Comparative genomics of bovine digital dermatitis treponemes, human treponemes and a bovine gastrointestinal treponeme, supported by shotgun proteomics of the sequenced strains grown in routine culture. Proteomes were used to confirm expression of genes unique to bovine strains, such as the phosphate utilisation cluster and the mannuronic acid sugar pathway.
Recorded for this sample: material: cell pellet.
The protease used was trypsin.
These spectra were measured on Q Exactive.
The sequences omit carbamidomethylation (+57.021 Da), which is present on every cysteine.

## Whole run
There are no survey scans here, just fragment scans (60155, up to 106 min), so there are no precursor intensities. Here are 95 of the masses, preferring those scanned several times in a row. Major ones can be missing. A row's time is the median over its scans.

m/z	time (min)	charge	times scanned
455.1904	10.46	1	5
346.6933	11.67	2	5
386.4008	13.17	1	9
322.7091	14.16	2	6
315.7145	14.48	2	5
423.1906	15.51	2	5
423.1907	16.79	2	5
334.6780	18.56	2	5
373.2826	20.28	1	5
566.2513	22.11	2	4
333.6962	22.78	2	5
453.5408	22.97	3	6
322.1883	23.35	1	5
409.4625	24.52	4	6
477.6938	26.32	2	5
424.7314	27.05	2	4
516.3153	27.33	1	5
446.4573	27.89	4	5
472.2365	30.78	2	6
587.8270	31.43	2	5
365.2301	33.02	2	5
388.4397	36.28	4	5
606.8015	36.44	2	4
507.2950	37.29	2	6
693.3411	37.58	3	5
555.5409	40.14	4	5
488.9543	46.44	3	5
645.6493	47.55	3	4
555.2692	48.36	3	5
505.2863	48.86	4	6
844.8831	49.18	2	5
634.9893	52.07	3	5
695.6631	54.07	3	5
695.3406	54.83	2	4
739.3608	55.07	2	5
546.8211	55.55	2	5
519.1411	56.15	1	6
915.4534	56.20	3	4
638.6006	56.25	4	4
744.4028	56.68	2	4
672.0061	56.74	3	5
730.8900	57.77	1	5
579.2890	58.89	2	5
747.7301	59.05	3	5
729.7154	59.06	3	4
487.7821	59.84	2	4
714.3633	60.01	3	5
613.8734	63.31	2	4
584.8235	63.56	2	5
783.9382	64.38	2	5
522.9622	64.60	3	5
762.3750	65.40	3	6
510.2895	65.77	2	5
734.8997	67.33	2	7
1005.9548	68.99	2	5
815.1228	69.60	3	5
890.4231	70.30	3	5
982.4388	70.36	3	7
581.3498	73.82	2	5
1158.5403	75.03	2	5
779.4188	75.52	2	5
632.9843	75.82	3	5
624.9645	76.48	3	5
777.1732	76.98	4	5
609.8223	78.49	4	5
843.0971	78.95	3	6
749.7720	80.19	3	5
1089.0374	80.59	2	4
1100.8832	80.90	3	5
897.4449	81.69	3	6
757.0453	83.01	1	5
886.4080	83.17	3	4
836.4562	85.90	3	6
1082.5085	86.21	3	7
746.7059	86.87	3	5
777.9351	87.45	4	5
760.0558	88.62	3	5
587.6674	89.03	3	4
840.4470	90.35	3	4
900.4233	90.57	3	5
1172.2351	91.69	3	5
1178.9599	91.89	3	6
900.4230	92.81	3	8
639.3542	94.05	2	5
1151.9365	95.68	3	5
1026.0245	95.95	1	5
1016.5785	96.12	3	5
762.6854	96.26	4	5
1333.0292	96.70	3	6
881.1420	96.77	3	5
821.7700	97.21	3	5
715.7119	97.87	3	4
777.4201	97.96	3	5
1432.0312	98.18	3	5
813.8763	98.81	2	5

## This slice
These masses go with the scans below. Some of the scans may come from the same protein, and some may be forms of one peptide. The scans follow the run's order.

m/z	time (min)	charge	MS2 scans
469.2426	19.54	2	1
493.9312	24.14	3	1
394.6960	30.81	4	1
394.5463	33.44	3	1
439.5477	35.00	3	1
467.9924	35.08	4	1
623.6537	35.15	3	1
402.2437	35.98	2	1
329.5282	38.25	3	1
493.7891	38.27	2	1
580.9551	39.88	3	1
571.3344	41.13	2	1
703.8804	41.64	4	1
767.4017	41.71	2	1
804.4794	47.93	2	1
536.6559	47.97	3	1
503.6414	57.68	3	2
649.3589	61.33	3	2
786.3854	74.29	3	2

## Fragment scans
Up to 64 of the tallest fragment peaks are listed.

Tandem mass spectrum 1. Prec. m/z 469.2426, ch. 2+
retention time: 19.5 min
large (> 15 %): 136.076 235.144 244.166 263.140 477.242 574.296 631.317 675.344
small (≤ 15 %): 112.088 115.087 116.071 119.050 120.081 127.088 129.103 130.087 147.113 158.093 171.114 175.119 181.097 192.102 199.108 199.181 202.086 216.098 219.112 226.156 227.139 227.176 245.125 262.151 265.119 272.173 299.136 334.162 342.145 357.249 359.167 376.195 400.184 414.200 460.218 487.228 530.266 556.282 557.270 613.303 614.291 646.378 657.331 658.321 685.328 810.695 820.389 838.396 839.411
Labelled peaks:
m/z 175.119: y1 +R
m/z 262.151: y2 +S
m/z 376.195: y3 +N
m/z 477.242: y4 +T
m/z 574.296: y5 +P
m/z 675.344: y6 +T
m/z 263.140: b2 +VY
m/z 158.093: y1-NH3
m/z 359.167: y3-NH3
m/z 460.218: y4-NH3
m/z 556.282: y5-H2O
m/z 557.270: y5-NH3
m/z 657.331: y6-H2O
m/z 658.321: b6-H2O
m/z 235.144: a2
m/z 171.114: int(TP-CO)
m/z 181.097: int(TP-H2O)
m/z 199.108: int(TP)
m/z 216.098: int(TN)
m/z 265.119: int(YT)
m/z 400.184: int(PTNS)
m/z 414.200: int(TPTN)
m/z 112.088: imm R-NH3
m/z 136.076: imm Y
Peptide call: VYTPTNSR
Chance of being right: 99%

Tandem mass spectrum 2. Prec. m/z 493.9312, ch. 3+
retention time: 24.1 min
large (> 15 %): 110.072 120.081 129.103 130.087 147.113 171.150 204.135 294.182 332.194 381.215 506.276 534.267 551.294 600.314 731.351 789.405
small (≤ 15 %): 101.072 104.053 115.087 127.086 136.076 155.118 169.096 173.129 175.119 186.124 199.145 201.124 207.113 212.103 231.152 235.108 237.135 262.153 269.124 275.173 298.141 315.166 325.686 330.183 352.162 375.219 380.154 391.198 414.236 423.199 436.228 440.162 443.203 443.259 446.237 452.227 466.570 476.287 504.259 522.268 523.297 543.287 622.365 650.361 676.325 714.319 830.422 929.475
Labelled peaks:
m/z 147.113: y1 +K
m/z 204.135: y2 +G
m/z 275.173: y3 +A
m/z 332.194: y4 +G
m/z 446.237: y5 +N
m/z 543.287: y6 +P
m/z 600.314: y7 +G
m/z 731.351: y8 +M
m/z 830.422: y9 +V
m/z 186.124: b2 +KG
m/z 315.166: b3 +E
m/z 414.236: b4 +V
m/z 551.294: b5 +H
m/z 650.361: b6 +V
m/z 325.686: b6 2+
m/z 375.219: b7 2+ +V
m/z 129.103: y1-H2O
m/z 130.087: y1-NH3
m/z 714.319: y8-NH3
m/z 169.096: b2-NH3
m/z 298.141: b3-NH3
m/z 534.267: b5-NH3
m/z 523.297: a5
m/z 622.365: a6
m/z 171.150: int(VV-CO)
m/z 199.145: int(VV)
m/z 212.103: int(PN)
m/z 237.135: int(VH)
m/z 269.124: int(GPN)
m/z 330.183: int(VVM)
m/z 423.199: int(GEVH)
m/z 104.053: imm M
m/z 110.072: imm H
Peptide call: KGEVHVVMGPNGAGK
Chance of being right: 99%

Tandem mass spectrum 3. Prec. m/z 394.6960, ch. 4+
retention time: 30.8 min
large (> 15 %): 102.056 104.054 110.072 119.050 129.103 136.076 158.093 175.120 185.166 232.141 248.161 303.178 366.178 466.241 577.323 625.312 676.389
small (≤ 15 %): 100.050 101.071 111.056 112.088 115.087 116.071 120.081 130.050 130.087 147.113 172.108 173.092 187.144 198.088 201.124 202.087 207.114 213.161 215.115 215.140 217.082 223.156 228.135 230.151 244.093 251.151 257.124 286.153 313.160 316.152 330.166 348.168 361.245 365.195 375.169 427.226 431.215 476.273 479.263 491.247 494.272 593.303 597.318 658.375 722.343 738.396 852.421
Labelled peaks:
m/z 175.120: y1 +R
m/z 232.141: y2 +G
m/z 303.178: y3 +A
m/z 466.241: y4 +Y
m/z 375.169: b3 +MKD
m/z 625.312: b5 +LH
m/z 313.160: b5 2+
m/z 738.396: b6 +I
m/z 491.247: b8 2+ +NE
m/z 158.093: y1-NH3
m/z 215.115: y2-NH3
m/z 286.153: y3-NH3
m/z 597.318: a5
m/z 223.156: int(LH-CO)
m/z 228.135: int(IN)
m/z 244.093: int(NE)
m/z 251.151: int(LH)
m/z 365.195: int(HIN)
m/z 366.178: int(DLH)
m/z 479.263: int(DLHI)
m/z 494.272: int(KDLH)
m/z 102.056: imm E
m/z 104.054: imm M
m/z 110.072: imm H
m/z 112.088: imm R-NH3
m/z 136.076: imm Y
Peptide call: MKDLHINEEYAGR
Chance of being right: 98%
Looks chimeric with: LVTDLTK (2+, m/z 395.24): y1 147.113, b2 213.161, y2 248.161, y3 361.245, y4 476.273, y5 577.323, y6 676.389

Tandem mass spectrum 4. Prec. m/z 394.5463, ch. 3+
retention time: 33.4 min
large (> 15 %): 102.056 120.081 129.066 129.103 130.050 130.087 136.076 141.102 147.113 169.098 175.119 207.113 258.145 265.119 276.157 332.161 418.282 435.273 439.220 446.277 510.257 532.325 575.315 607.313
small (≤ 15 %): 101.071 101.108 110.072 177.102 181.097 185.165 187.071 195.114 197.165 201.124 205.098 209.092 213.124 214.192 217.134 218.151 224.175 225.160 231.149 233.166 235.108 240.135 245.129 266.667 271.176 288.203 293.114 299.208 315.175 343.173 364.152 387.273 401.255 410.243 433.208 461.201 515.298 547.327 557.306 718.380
Labelled peaks:
m/z 147.113: y1 +K
m/z 276.157: y2 +E
m/z 439.220: y3 +Y
m/z 510.257: y4 +A
m/z 607.313: y5 +P
m/z 299.208: b3 +KLG
m/z 446.277: b4 +F
m/z 575.315: b5 +E
m/z 129.103: y1-H2O
m/z 130.087: y1-NH3
m/z 258.145: y2-H2O
m/z 433.208: y7-H2O 2+
m/z 224.175: b2-H2O
m/z 225.160: b2-NH3
m/z 141.102: b3-H2O 2+
m/z 557.306: b5-H2O
m/z 101.108: a1
m/z 214.192: a2
m/z 418.282: a4
m/z 547.327: a5
m/z 169.098: int(PA)
m/z 177.102: int(GF-CO)
m/z 205.098: int(GF)
m/z 207.113: int(AY-CO)
m/z 235.108: int(AY)
m/z 265.119: int(YE-CO)
m/z 293.114: int(YE)
m/z 332.161: int(PAY)
m/z 364.152: int(AYE)
m/z 461.201: int(EPAY)
m/z 102.056: imm E
m/z 120.081: imm F
m/z 136.076: imm Y
Peptide call: KLGFEPAYEK
Chance of being right: 98%

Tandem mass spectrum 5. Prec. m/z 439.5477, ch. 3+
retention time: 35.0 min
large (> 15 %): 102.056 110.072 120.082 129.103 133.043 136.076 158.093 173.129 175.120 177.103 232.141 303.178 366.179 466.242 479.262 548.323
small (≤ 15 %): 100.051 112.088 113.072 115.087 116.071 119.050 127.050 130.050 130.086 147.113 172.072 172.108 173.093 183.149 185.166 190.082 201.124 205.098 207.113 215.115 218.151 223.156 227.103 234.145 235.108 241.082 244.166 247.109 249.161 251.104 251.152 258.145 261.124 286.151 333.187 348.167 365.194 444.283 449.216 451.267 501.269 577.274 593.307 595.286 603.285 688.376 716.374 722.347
Relative to scan 3, the neutral mass is about 259.13 Da lighter. Recurring here: that scan's y1, y2, y3 and y4. Moved by the same mass: scan 3's b5 to 366.179 (b3 here), b6 to 479.262 (b4 here).
Labelled peaks:
m/z 175.120: y1 +R
m/z 232.141: y2 +G
m/z 303.178: y3 +A
m/z 466.242: y4 +Y
m/z 595.286: y5 +E
m/z 366.179: b3 +DLH
m/z 479.262: b4 +I
m/z 593.307: b5 +N
m/z 722.347: b6 +E
m/z 158.093: y1-NH3
m/z 215.115: y2-NH3
m/z 286.151: y3-NH3
m/z 449.216: y4-NH3
m/z 577.274: y5-H2O
m/z 348.167: b3-H2O
m/z 201.124: a2
m/z 451.267: a4
m/z 207.113: int(YA-CO)
m/z 223.156: int(LH-CO)
m/z 235.108: int(YA)
m/z 251.152: int(LH)
m/z 365.194: int(HIN)
m/z 102.056: imm E
m/z 110.072: imm H
m/z 112.088: imm R-NH3
m/z 136.076: imm Y
Peptide call: DLHINEEYAGR
Chance of being right: 99%

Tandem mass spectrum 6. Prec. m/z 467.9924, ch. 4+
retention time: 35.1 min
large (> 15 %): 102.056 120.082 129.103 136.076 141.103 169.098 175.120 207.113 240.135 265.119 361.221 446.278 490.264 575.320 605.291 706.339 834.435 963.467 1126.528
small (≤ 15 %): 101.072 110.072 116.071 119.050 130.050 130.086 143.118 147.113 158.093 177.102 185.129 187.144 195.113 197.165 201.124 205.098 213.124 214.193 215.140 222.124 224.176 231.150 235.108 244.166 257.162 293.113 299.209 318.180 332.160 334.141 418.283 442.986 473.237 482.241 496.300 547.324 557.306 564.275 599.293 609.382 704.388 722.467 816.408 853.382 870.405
Against scan 4, this peptide measures about 687.32 Da heavier. Shared peaks include that scan's b3, b4 and b5. Moved by the same mass: that scan's y1 to 834.435 (y7 here).
Labelled peaks:
m/z 175.120: y1 +R
m/z 361.221: y3 +SV
m/z 490.264: y4 +E
m/z 605.291: y5 +D
m/z 706.339: y6 +T
m/z 834.435: y7 +K
m/z 482.241: y8 2+ +E
m/z 599.293: y10 2+ +AY
m/z 299.209: b3 +KLG
m/z 446.278: b4 +F
m/z 575.320: b5 +E
m/z 158.093: y1-NH3
m/z 257.162: y2-NH3
m/z 473.237: y4-NH3
m/z 224.176: b2-H2O
m/z 141.103: b3-H2O 2+
m/z 557.306: b5-H2O
m/z 214.193: a2
m/z 418.283: a4
m/z 547.324: a5
m/z 169.098: int(PA)
m/z 177.102: int(GF-CO)
m/z 205.098: int(GF)
m/z 207.113: int(AY-CO)
m/z 235.108: int(AY)
m/z 265.119: int(YE-CO)
m/z 293.113: int(YE)
m/z 318.180: int(LGF)
m/z 332.160: int(PAY)
m/z 334.141: int(GFE)
m/z 102.056: imm E
m/z 120.082: imm F
m/z 136.076: imm Y
Peptide call: KLGFEPAYEKTDESVR
Chance of being right: 99%

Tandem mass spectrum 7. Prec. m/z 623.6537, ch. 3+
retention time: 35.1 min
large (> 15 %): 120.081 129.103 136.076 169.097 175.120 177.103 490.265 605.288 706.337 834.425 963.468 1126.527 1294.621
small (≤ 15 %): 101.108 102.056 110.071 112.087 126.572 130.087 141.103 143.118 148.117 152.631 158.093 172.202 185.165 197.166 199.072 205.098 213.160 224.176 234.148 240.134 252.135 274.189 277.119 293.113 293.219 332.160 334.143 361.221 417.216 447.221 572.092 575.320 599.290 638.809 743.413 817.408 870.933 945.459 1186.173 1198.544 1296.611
Same neutral mass as scan 6, in a different charge state and at about the same time. The peaks in common include that scan's b5, y1, y3, y4, y5, y6, y7 and y10 2+.
Labelled peaks:
m/z 175.120: y1 +R
m/z 274.189: y2 +V
m/z 361.221: y3 +S
m/z 490.265: y4 +E
m/z 605.288: y5 +D
m/z 706.337: y6 +T
m/z 834.425: y7 +K
m/z 963.468: y8 +E
m/z 1126.527: y9 +Y
m/z 599.290: y10 2+ +A
m/z 1294.621: y11 +P
m/z 870.933: y15 2+
m/z 575.320: b5
m/z 743.413: b7 +PA
m/z 158.093: y1-NH3
m/z 817.408: y7-NH3
m/z 945.459: y8-H2O
m/z 638.809: y11-H2O 2+
m/z 224.176: b2-H2O
m/z 141.103: b3-H2O 2+
m/z 101.108: a1
m/z 169.097: int(PA)
m/z 177.103: int(GF-CO)
m/z 205.098: int(GF)
m/z 277.119: int(FE)
m/z 293.113: int(YE)
m/z 332.160: int(PAY)
m/z 334.143: int(GFE)
m/z 447.221: int(LGFE)
m/z 102.056: imm E
m/z 112.087: imm R-NH3
m/z 120.081: imm F
m/z 136.076: imm Y
Peptide call: KLGFEPAYEKTDESVR
Chance of being right: 99%

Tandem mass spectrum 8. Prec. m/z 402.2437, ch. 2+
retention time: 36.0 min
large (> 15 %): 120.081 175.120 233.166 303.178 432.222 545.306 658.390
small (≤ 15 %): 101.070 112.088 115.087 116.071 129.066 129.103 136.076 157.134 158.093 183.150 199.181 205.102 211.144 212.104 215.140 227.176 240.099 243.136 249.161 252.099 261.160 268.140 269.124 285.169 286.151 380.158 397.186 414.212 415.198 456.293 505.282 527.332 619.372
Labelled peaks:
m/z 175.120: y1 +R
m/z 456.293: y4 +PLA
m/z 527.332: y5 +A
m/z 158.093: y1-NH3
m/z 249.161: a2
m/z 112.088: imm R-NH3
m/z 136.076: imm Y
Peptide call: LYAPLAR
Chance of being right: 90%

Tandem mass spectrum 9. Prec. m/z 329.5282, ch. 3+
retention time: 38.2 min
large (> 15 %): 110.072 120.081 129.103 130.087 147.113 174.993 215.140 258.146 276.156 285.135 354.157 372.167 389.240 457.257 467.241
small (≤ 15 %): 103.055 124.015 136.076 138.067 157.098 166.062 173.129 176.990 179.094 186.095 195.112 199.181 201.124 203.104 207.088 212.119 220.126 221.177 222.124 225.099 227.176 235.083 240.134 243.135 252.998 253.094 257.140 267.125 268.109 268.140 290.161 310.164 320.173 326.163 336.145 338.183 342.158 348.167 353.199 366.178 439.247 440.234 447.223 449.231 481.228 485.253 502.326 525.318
Labelled peaks:
m/z 147.113: y1 +K
m/z 276.156: y2 +E
m/z 389.240: y3 +L
m/z 502.326: y4 +L
m/z 285.135: b2 +FH
m/z 372.167: b3 +S
m/z 485.253: b4 +L
m/z 129.103: y1-H2O
m/z 130.087: y1-NH3
m/z 258.146: y2-H2O
m/z 267.125: b2-H2O
m/z 354.157: b3-H2O
m/z 467.241: b4-H2O
m/z 257.140: a2
m/z 457.257: a4
m/z 173.129: int(SL-CO)
m/z 199.181: int(LL-CO)
m/z 201.124: int(SL)
m/z 207.088: int(HS-H2O)
m/z 215.140: int(LE-CO)
m/z 225.099: int(HS)
m/z 227.176: int(LL)
m/z 243.135: int(LE)
m/z 320.173: int(HSL-H2O)
m/z 338.183: int(HSL)
m/z 110.072: imm H
m/z 120.081: imm F
Peptide call: FHSLLLEK
Chance of being right: 99%

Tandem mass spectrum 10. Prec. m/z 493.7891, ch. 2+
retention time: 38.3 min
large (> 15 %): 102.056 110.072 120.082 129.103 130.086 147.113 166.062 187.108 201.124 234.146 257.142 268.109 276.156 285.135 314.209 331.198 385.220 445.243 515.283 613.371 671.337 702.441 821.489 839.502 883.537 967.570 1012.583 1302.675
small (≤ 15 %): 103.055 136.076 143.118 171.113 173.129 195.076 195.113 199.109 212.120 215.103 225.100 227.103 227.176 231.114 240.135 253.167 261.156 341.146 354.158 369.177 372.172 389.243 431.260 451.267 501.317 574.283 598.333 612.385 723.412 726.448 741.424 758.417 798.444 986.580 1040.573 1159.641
The same neutral mass as scan 9, in a different charge state and at about the same time. The peaks in common include scan 9's b2, b3, y1, y2 and y3.
Labelled peaks:
m/z 147.113: y1 +K
m/z 276.156: y2 +E
m/z 389.243: y3 +L
m/z 702.441: y6 +SLL
m/z 839.502: y7 +H
m/z 285.135: b2 +FH
m/z 372.172: b3 +S
m/z 598.333: b5 +LL
m/z 129.103: y1-H2O
m/z 130.086: y1-NH3
m/z 821.489: y7-H2O
m/z 354.158: b3-H2O
m/z 257.142: a2
m/z 314.209: int(SLL)
m/z 451.267: int(HSLL)
m/z 102.056: imm E
m/z 110.072: imm H
m/z 120.082: imm F
Peptide call: FHSLLLEK
Chance of being right: 99%
Looks chimeric with: IRDVKEGIEFDPENPSK (4+, m/z 494.01): y2 234.146, y3 331.198, b3 385.220, y4 445.243, y5 574.283, b5 612.385, y6 671.337, b6 741.424, b7 798.444, b9 1040.573, b11 1302.675

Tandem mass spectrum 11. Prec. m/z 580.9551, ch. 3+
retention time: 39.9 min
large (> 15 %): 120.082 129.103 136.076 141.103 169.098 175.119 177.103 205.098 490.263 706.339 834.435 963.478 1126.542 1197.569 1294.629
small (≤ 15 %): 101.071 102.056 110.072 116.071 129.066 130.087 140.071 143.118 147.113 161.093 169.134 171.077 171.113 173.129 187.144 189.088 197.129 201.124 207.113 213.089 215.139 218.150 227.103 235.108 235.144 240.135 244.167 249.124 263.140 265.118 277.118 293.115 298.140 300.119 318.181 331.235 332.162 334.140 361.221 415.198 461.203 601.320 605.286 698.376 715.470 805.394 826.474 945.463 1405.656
Compared with scan 7, the neutral mass is about 128.10 Da lighter. The peaks in common include scan 7's y3, y4, y5, y6, y7, y8, y9 and y11.
Labelled peaks:
m/z 175.119: y1 +R
m/z 361.221: y3 +SV
m/z 490.263: y4 +E
m/z 605.286: y5 +D
m/z 706.339: y6 +T
m/z 834.435: y7 +K
m/z 963.478: y8 +E
m/z 1126.542: y9 +Y
m/z 1197.569: y10 +A
m/z 1294.629: y11 +P
m/z 171.113: b2 +LG
m/z 318.181: b3 +F
m/z 945.463: y8-H2O
m/z 1405.656: y12-H2O
m/z 143.118: a2
m/z 141.103: int(PA-CO)
m/z 169.098: int(PA)
m/z 177.103: int(GF-CO)
m/z 205.098: int(GF)
m/z 207.113: int(AY-CO)
m/z 227.103: int(EP)
m/z 235.108: int(AY)
m/z 249.124: int(FE-CO)
m/z 265.118: int(YE-CO)
m/z 277.118: int(FE)
m/z 293.115: int(YE)
m/z 298.140: int(EPA)
m/z 332.162: int(PAY)
m/z 334.140: int(GFE)
m/z 461.203: int(EPAY)
m/z 102.056: imm E
m/z 120.082: imm F
m/z 136.076: imm Y
Peptide call: LGFEPAYEKTDESVR
Chance of being right: 99%

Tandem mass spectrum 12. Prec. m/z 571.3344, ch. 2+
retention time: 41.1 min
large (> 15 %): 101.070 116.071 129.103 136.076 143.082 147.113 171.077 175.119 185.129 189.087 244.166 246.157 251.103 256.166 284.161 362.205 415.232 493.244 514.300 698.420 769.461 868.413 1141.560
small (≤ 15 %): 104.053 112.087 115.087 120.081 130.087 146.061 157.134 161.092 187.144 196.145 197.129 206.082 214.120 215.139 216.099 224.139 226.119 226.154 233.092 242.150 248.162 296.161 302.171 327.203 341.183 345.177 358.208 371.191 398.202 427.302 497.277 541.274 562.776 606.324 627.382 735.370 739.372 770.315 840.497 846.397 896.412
Labelled peaks:
m/z 147.113: y1 +K
m/z 244.166: y2 +P
m/z 358.208: y3 +N
m/z 415.232: y4 +G
m/z 514.300: y5 +V
m/z 627.382: y6 +I
m/z 698.420: y7 +A
m/z 769.461: y8 +A
m/z 840.497: y9 +A
m/z 189.087: b2 +ST
m/z 302.171: b3 +L
m/z 129.103: y1-H2O
m/z 130.087: y1-NH3
m/z 226.154: y2-H2O
m/z 341.183: y3-NH3
m/z 398.202: y4-NH3
m/z 171.077: b2-H2O
m/z 284.161: b3-H2O
m/z 497.277: b6-H2O
m/z 161.092: a2
m/z 214.120: int(AAA)
m/z 256.166: int(LAA)
m/z 327.203: int(LAAA)
Peptide call: STLAAAIVGNPK
Chance of being right: 99%

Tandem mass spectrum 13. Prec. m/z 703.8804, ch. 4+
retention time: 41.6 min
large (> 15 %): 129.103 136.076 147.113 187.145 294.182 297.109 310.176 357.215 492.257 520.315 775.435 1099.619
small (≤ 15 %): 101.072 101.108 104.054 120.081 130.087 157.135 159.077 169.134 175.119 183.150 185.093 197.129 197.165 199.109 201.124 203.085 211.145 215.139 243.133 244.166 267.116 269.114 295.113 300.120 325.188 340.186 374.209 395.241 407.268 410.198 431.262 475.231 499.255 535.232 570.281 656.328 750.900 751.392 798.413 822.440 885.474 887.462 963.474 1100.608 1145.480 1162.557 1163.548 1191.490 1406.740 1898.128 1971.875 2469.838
Labelled peaks:
m/z 147.113: y1 +K
m/z 310.176: y2 +Y
m/z 520.315: y4 +PI
m/z 775.435: y7 +PSA
m/z 1099.619: y10 +PVQ
m/z 887.462: y17 2+
m/z 357.215: b3 +KID
m/z 656.328: b6 +PSD
m/z 129.103: y1-H2O
m/z 130.087: y1-NH3
m/z 340.186: b3-NH3
m/z 101.108: a1
m/z 300.120: int(DPS)
m/z 325.188: int(PVQ)
m/z 374.209: int(PIY)
m/z 499.255: int(PSDKA)
m/z 101.072: imm Q
m/z 104.054: imm M
m/z 136.076: imm Y
Peptide call: KIDPSDKAALMAAGESKPVQPSAPIYK
Chance of being right: 90%

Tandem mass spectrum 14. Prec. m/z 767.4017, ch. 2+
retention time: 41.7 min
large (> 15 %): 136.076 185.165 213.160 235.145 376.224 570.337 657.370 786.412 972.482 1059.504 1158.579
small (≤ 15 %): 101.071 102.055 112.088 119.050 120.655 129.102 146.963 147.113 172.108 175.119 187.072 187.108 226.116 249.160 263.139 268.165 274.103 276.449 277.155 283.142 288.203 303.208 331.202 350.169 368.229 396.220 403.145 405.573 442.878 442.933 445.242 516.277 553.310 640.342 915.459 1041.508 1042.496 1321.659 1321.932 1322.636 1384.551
Labelled peaks:
m/z 175.119: y1 +R
m/z 288.203: y2 +I
m/z 570.337: y5 +PGQ
m/z 657.370: y6 +S
m/z 786.412: y7 +E
m/z 915.459: y8 +E
m/z 972.482: y9 +G
m/z 1059.504: y10 +S
m/z 1158.579: y11 +V
m/z 213.160: b2 +VL
m/z 376.224: b3 +Y
m/z 553.310: y5-NH3
m/z 640.342: y6-NH3
m/z 1041.508: y10-H2O
m/z 185.165: a2
m/z 187.072: int(GE)
m/z 187.108: int(VS)
m/z 235.145: int(YV-CO)
m/z 249.160: int(LY-CO)
m/z 263.139: int(YV)
m/z 274.103: int(SGE)
m/z 277.155: int(LY)
m/z 283.142: int(PGQ)
m/z 350.169: int(YVS)
m/z 403.145: int(SGEE)
m/z 101.071: imm Q
m/z 102.055: imm E
m/z 112.088: imm R-NH3
m/z 136.076: imm Y
Peptide call: VLYVSGEESPGQIR
Chance of being right: 99%

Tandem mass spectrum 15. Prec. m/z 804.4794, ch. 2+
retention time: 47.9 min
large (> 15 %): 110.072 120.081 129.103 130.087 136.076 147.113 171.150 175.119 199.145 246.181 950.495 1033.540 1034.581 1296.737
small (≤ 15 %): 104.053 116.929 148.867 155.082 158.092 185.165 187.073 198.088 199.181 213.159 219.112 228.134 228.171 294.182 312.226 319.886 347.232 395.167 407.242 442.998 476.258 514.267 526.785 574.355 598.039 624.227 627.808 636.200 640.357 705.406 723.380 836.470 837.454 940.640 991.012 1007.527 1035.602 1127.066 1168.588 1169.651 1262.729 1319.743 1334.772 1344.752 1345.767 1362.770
Labelled peaks:
m/z 147.113: y1 +K
m/z 246.181: y2 +V
m/z 347.232: y3 +T
m/z 574.355: y5 +LN
m/z 1296.737: y12
m/z 705.406: y13 2+ +L
m/z 199.145: b2 +VV
m/z 312.226: b3 +L
m/z 1034.581: b10
m/z 1362.770: b13 +LNT
m/z 129.103: y1-H2O
m/z 130.087: y1-NH3
m/z 228.171: y2-H2O
m/z 640.357: y12-NH3 2+
m/z 1344.752: b13-H2O
m/z 1345.767: b13-NH3
m/z 171.150: a2
m/z 1334.772: a13
m/z 155.082: int(PG)
m/z 185.165: int(VL-CO)
m/z 213.159: int(VL)
m/z 228.134: int(LN)
Peptide call: VVLPGIRPSDLNTVK
Chance of being right: 90%

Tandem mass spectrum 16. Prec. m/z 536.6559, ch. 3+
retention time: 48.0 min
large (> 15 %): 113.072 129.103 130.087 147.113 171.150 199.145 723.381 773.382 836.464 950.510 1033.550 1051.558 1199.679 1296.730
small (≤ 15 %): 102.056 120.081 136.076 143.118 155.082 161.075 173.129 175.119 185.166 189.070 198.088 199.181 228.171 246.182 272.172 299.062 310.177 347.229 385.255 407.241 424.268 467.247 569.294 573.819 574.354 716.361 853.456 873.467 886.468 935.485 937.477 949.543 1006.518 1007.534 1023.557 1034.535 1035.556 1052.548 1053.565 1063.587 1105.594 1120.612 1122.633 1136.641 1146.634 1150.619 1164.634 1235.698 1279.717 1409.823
Same neutral mass as scan 15, at another charge and at about the same time. The peaks in common include that scan's b2, y1, y2, y3, y5 and y12.
Labelled peaks:
m/z 147.113: y1 +K
m/z 246.182: y2 +V
m/z 347.229: y3 +T
m/z 574.354: y5 +LN
m/z 873.467: y8 +PSD
m/z 1199.679: y11 +GIR
m/z 1296.730: y12 +P
m/z 1409.823: y13 +L
m/z 199.145: b2 +VV
m/z 129.103: y1-H2O
m/z 130.087: y1-NH3
m/z 228.171: y2-H2O
m/z 171.150: a2
m/z 155.082: int(PG)
m/z 424.268: int(PGIR)
Peptide call: VVLPGIRPSDLNTVK
Chance of being right: 99%

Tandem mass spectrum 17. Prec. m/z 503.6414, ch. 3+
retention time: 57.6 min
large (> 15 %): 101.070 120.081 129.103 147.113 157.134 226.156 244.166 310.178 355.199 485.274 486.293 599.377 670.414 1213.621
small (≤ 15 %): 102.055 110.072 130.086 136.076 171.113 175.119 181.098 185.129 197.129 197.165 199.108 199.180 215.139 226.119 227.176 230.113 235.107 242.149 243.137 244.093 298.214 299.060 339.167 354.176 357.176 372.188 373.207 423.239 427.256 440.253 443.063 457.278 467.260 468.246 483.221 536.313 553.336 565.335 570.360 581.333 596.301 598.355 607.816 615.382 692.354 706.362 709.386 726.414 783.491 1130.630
Labelled peaks:
m/z 147.113: y1 +K
m/z 244.166: y2 +P
m/z 373.207: y3 +E
m/z 486.293: y4 +L
m/z 599.377: y5 +I
m/z 670.414: y6 +A
m/z 783.491: y7 +L
m/z 372.188: b3 +KNE
m/z 485.274: b4 +I
m/z 243.137: b4 2+
m/z 598.355: b5 +L
m/z 726.414: b6 +Q
m/z 129.103: y1-H2O
m/z 130.086: y1-NH3
m/z 226.156: y2-H2O
m/z 355.199: y3-H2O
m/z 226.119: b2-NH3
m/z 354.176: b3-H2O
m/z 467.260: b4-H2O
m/z 468.246: b4-NH3
m/z 581.333: b5-NH3
m/z 709.386: b6-NH3
m/z 457.278: a4
m/z 570.360: a5
m/z 157.134: int(LA-CO)
m/z 185.129: int(LA)
m/z 199.180: int(IL-CO)
m/z 227.176: int(IL)
m/z 242.149: int(LQ)
m/z 244.093: int(NE)
m/z 298.214: int(LAI)
m/z 339.167: int(NEI-H2O)
m/z 357.176: int(NEI)
m/z 427.256: int(AILE)
m/z 101.070: imm Q
m/z 102.055: imm E
Peptide call: KNEILQLAILEPK
Chance of being right: 99%

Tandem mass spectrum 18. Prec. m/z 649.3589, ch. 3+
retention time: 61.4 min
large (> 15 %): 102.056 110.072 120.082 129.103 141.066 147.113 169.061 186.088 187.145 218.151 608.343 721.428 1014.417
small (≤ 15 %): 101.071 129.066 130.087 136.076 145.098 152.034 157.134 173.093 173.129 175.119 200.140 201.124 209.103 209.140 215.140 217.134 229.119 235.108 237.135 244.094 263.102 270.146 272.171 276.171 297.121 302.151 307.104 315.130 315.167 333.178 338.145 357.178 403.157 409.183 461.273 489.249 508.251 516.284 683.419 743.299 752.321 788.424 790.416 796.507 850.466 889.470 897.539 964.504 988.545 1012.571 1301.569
Labelled peaks:
m/z 147.113: y1 +K
m/z 788.424: y7
m/z 889.470: y8 +T
m/z 988.545: y9 +V
m/z 215.140: b2 +TL
m/z 516.284: b5 +PFG
m/z 129.103: y1-H2O
m/z 130.087: y1-NH3
m/z 187.145: a2
m/z 302.151: int(PFG)
m/z 315.167: int(VTN)
m/z 102.056: imm E
m/z 120.082: imm F
Peptide call: TLPFGTLVEVTNLDNGKK
Chance of being right: 90%
Looks chimeric with: ANSSIAEAHVEDFDFNEIFKDAK (4+, m/z 650.06): b2 186.088, y2 218.151, y3 333.178, y4 461.273, y5 608.343, y6 721.428, y7 850.466

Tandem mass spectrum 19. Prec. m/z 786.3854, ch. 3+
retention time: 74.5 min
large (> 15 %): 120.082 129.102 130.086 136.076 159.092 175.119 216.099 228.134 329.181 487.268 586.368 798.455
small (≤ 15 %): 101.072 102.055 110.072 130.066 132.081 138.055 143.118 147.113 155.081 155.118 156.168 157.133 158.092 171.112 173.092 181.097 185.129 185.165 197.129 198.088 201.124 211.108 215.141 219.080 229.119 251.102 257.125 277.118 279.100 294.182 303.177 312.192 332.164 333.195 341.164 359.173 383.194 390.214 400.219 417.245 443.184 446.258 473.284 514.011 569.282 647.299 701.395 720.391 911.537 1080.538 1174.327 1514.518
Labelled peaks:
m/z 175.119: y1 +R
m/z 303.177: y2 +Q
m/z 473.284: y4 +AV
m/z 586.368: y5 +I
m/z 701.395: y6 +D
m/z 1080.538: y9 +YDT
m/z 229.119: b2 +EV
m/z 158.092: y1-NH3
m/z 211.108: b2-H2O
m/z 569.282: b5-H2O
m/z 102.055: a1
m/z 201.124: a2
m/z 359.173: int(LNM)
m/z 101.072: imm Q
m/z 136.076: imm Y
Peptide call: EVLNMLIGEYDYDTDIAVQR
Chance of being right: 90%
Looks chimeric with: TNLAM[Oxidation]LIPTLPGWK (2+, m/z 785.94): y1 147.113, b2 216.099, b3 329.181, y2 333.195, y3 390.214, b4 400.219, y4 487.268, y7 798.455, y8 911.537

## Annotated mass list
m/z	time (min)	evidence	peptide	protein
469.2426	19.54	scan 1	VYTPTNSR	rlpA
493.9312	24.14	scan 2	KGEVHVVMGPNGAGK	sufC
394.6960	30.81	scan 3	MKDLHINEEYAGR	sufC
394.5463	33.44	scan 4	KLGFEPAYEK	rlpA
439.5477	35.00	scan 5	DLHINEEYAGR	sufC
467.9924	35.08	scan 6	KLGFEPAYEKTDESVR	rlpA
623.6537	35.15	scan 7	KLGFEPAYEKTDESVR	rlpA
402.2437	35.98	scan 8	LYAPLAR	radA
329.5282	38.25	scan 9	FHSLLLEK	sufC
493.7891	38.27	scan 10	FHSLLLEK	sufC
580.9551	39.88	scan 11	LGFEPAYEKTDESVR	rlpA
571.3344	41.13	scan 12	STLAAAIVGNPK	sufC
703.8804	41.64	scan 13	KIDPSDKAALMAAGESKPVQPSAPIYK	rlpA
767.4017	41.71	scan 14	VLYVSGEESPGQIR	radA
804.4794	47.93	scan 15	VVLPGIRPSDLNTVK	rlpA
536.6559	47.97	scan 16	VVLPGIRPSDLNTVK	rlpA
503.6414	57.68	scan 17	KNEILQLAILEPK	sufC
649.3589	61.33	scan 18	TLPFGTLVEVTNLDNGKK	rlpA
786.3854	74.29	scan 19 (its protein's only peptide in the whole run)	EVLNMLIGEYDYDTDIAVQR	Transposase (putative) YhgA-like domain-containing protein (A0AA87NQU7) (rests on one peptide)

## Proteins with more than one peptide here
- Scans 1, 4, 6, 7, 11, 13, 15, 16 and 18: 7 peptides of Probable endolytic peptidoglycan transglycosylase RlpA (rlpA, A0A0B7H2L3, Treponema phagedenis). These scans cover residues 60-77, 118-144, 297-304 and 333-363 of its 381 residues.
- Scans 2, 3, 5, 9, 10, 12 and 17: 6 peptides of Component of SufBCD complex, ATP-binding component of ABC superfamily (sufC, A0A0B7GTI4, Treponema phagedenis). These scans cover residues 29-55, 119-139 and 152-164 of its 247 residues.
- Scans 8 and 14: 2 peptides of DNA repair protein RadA (radA, A0A0B7GSC9, Treponema phagedenis). These scans cover residues 121-134 and 423-429 of its 463 residues.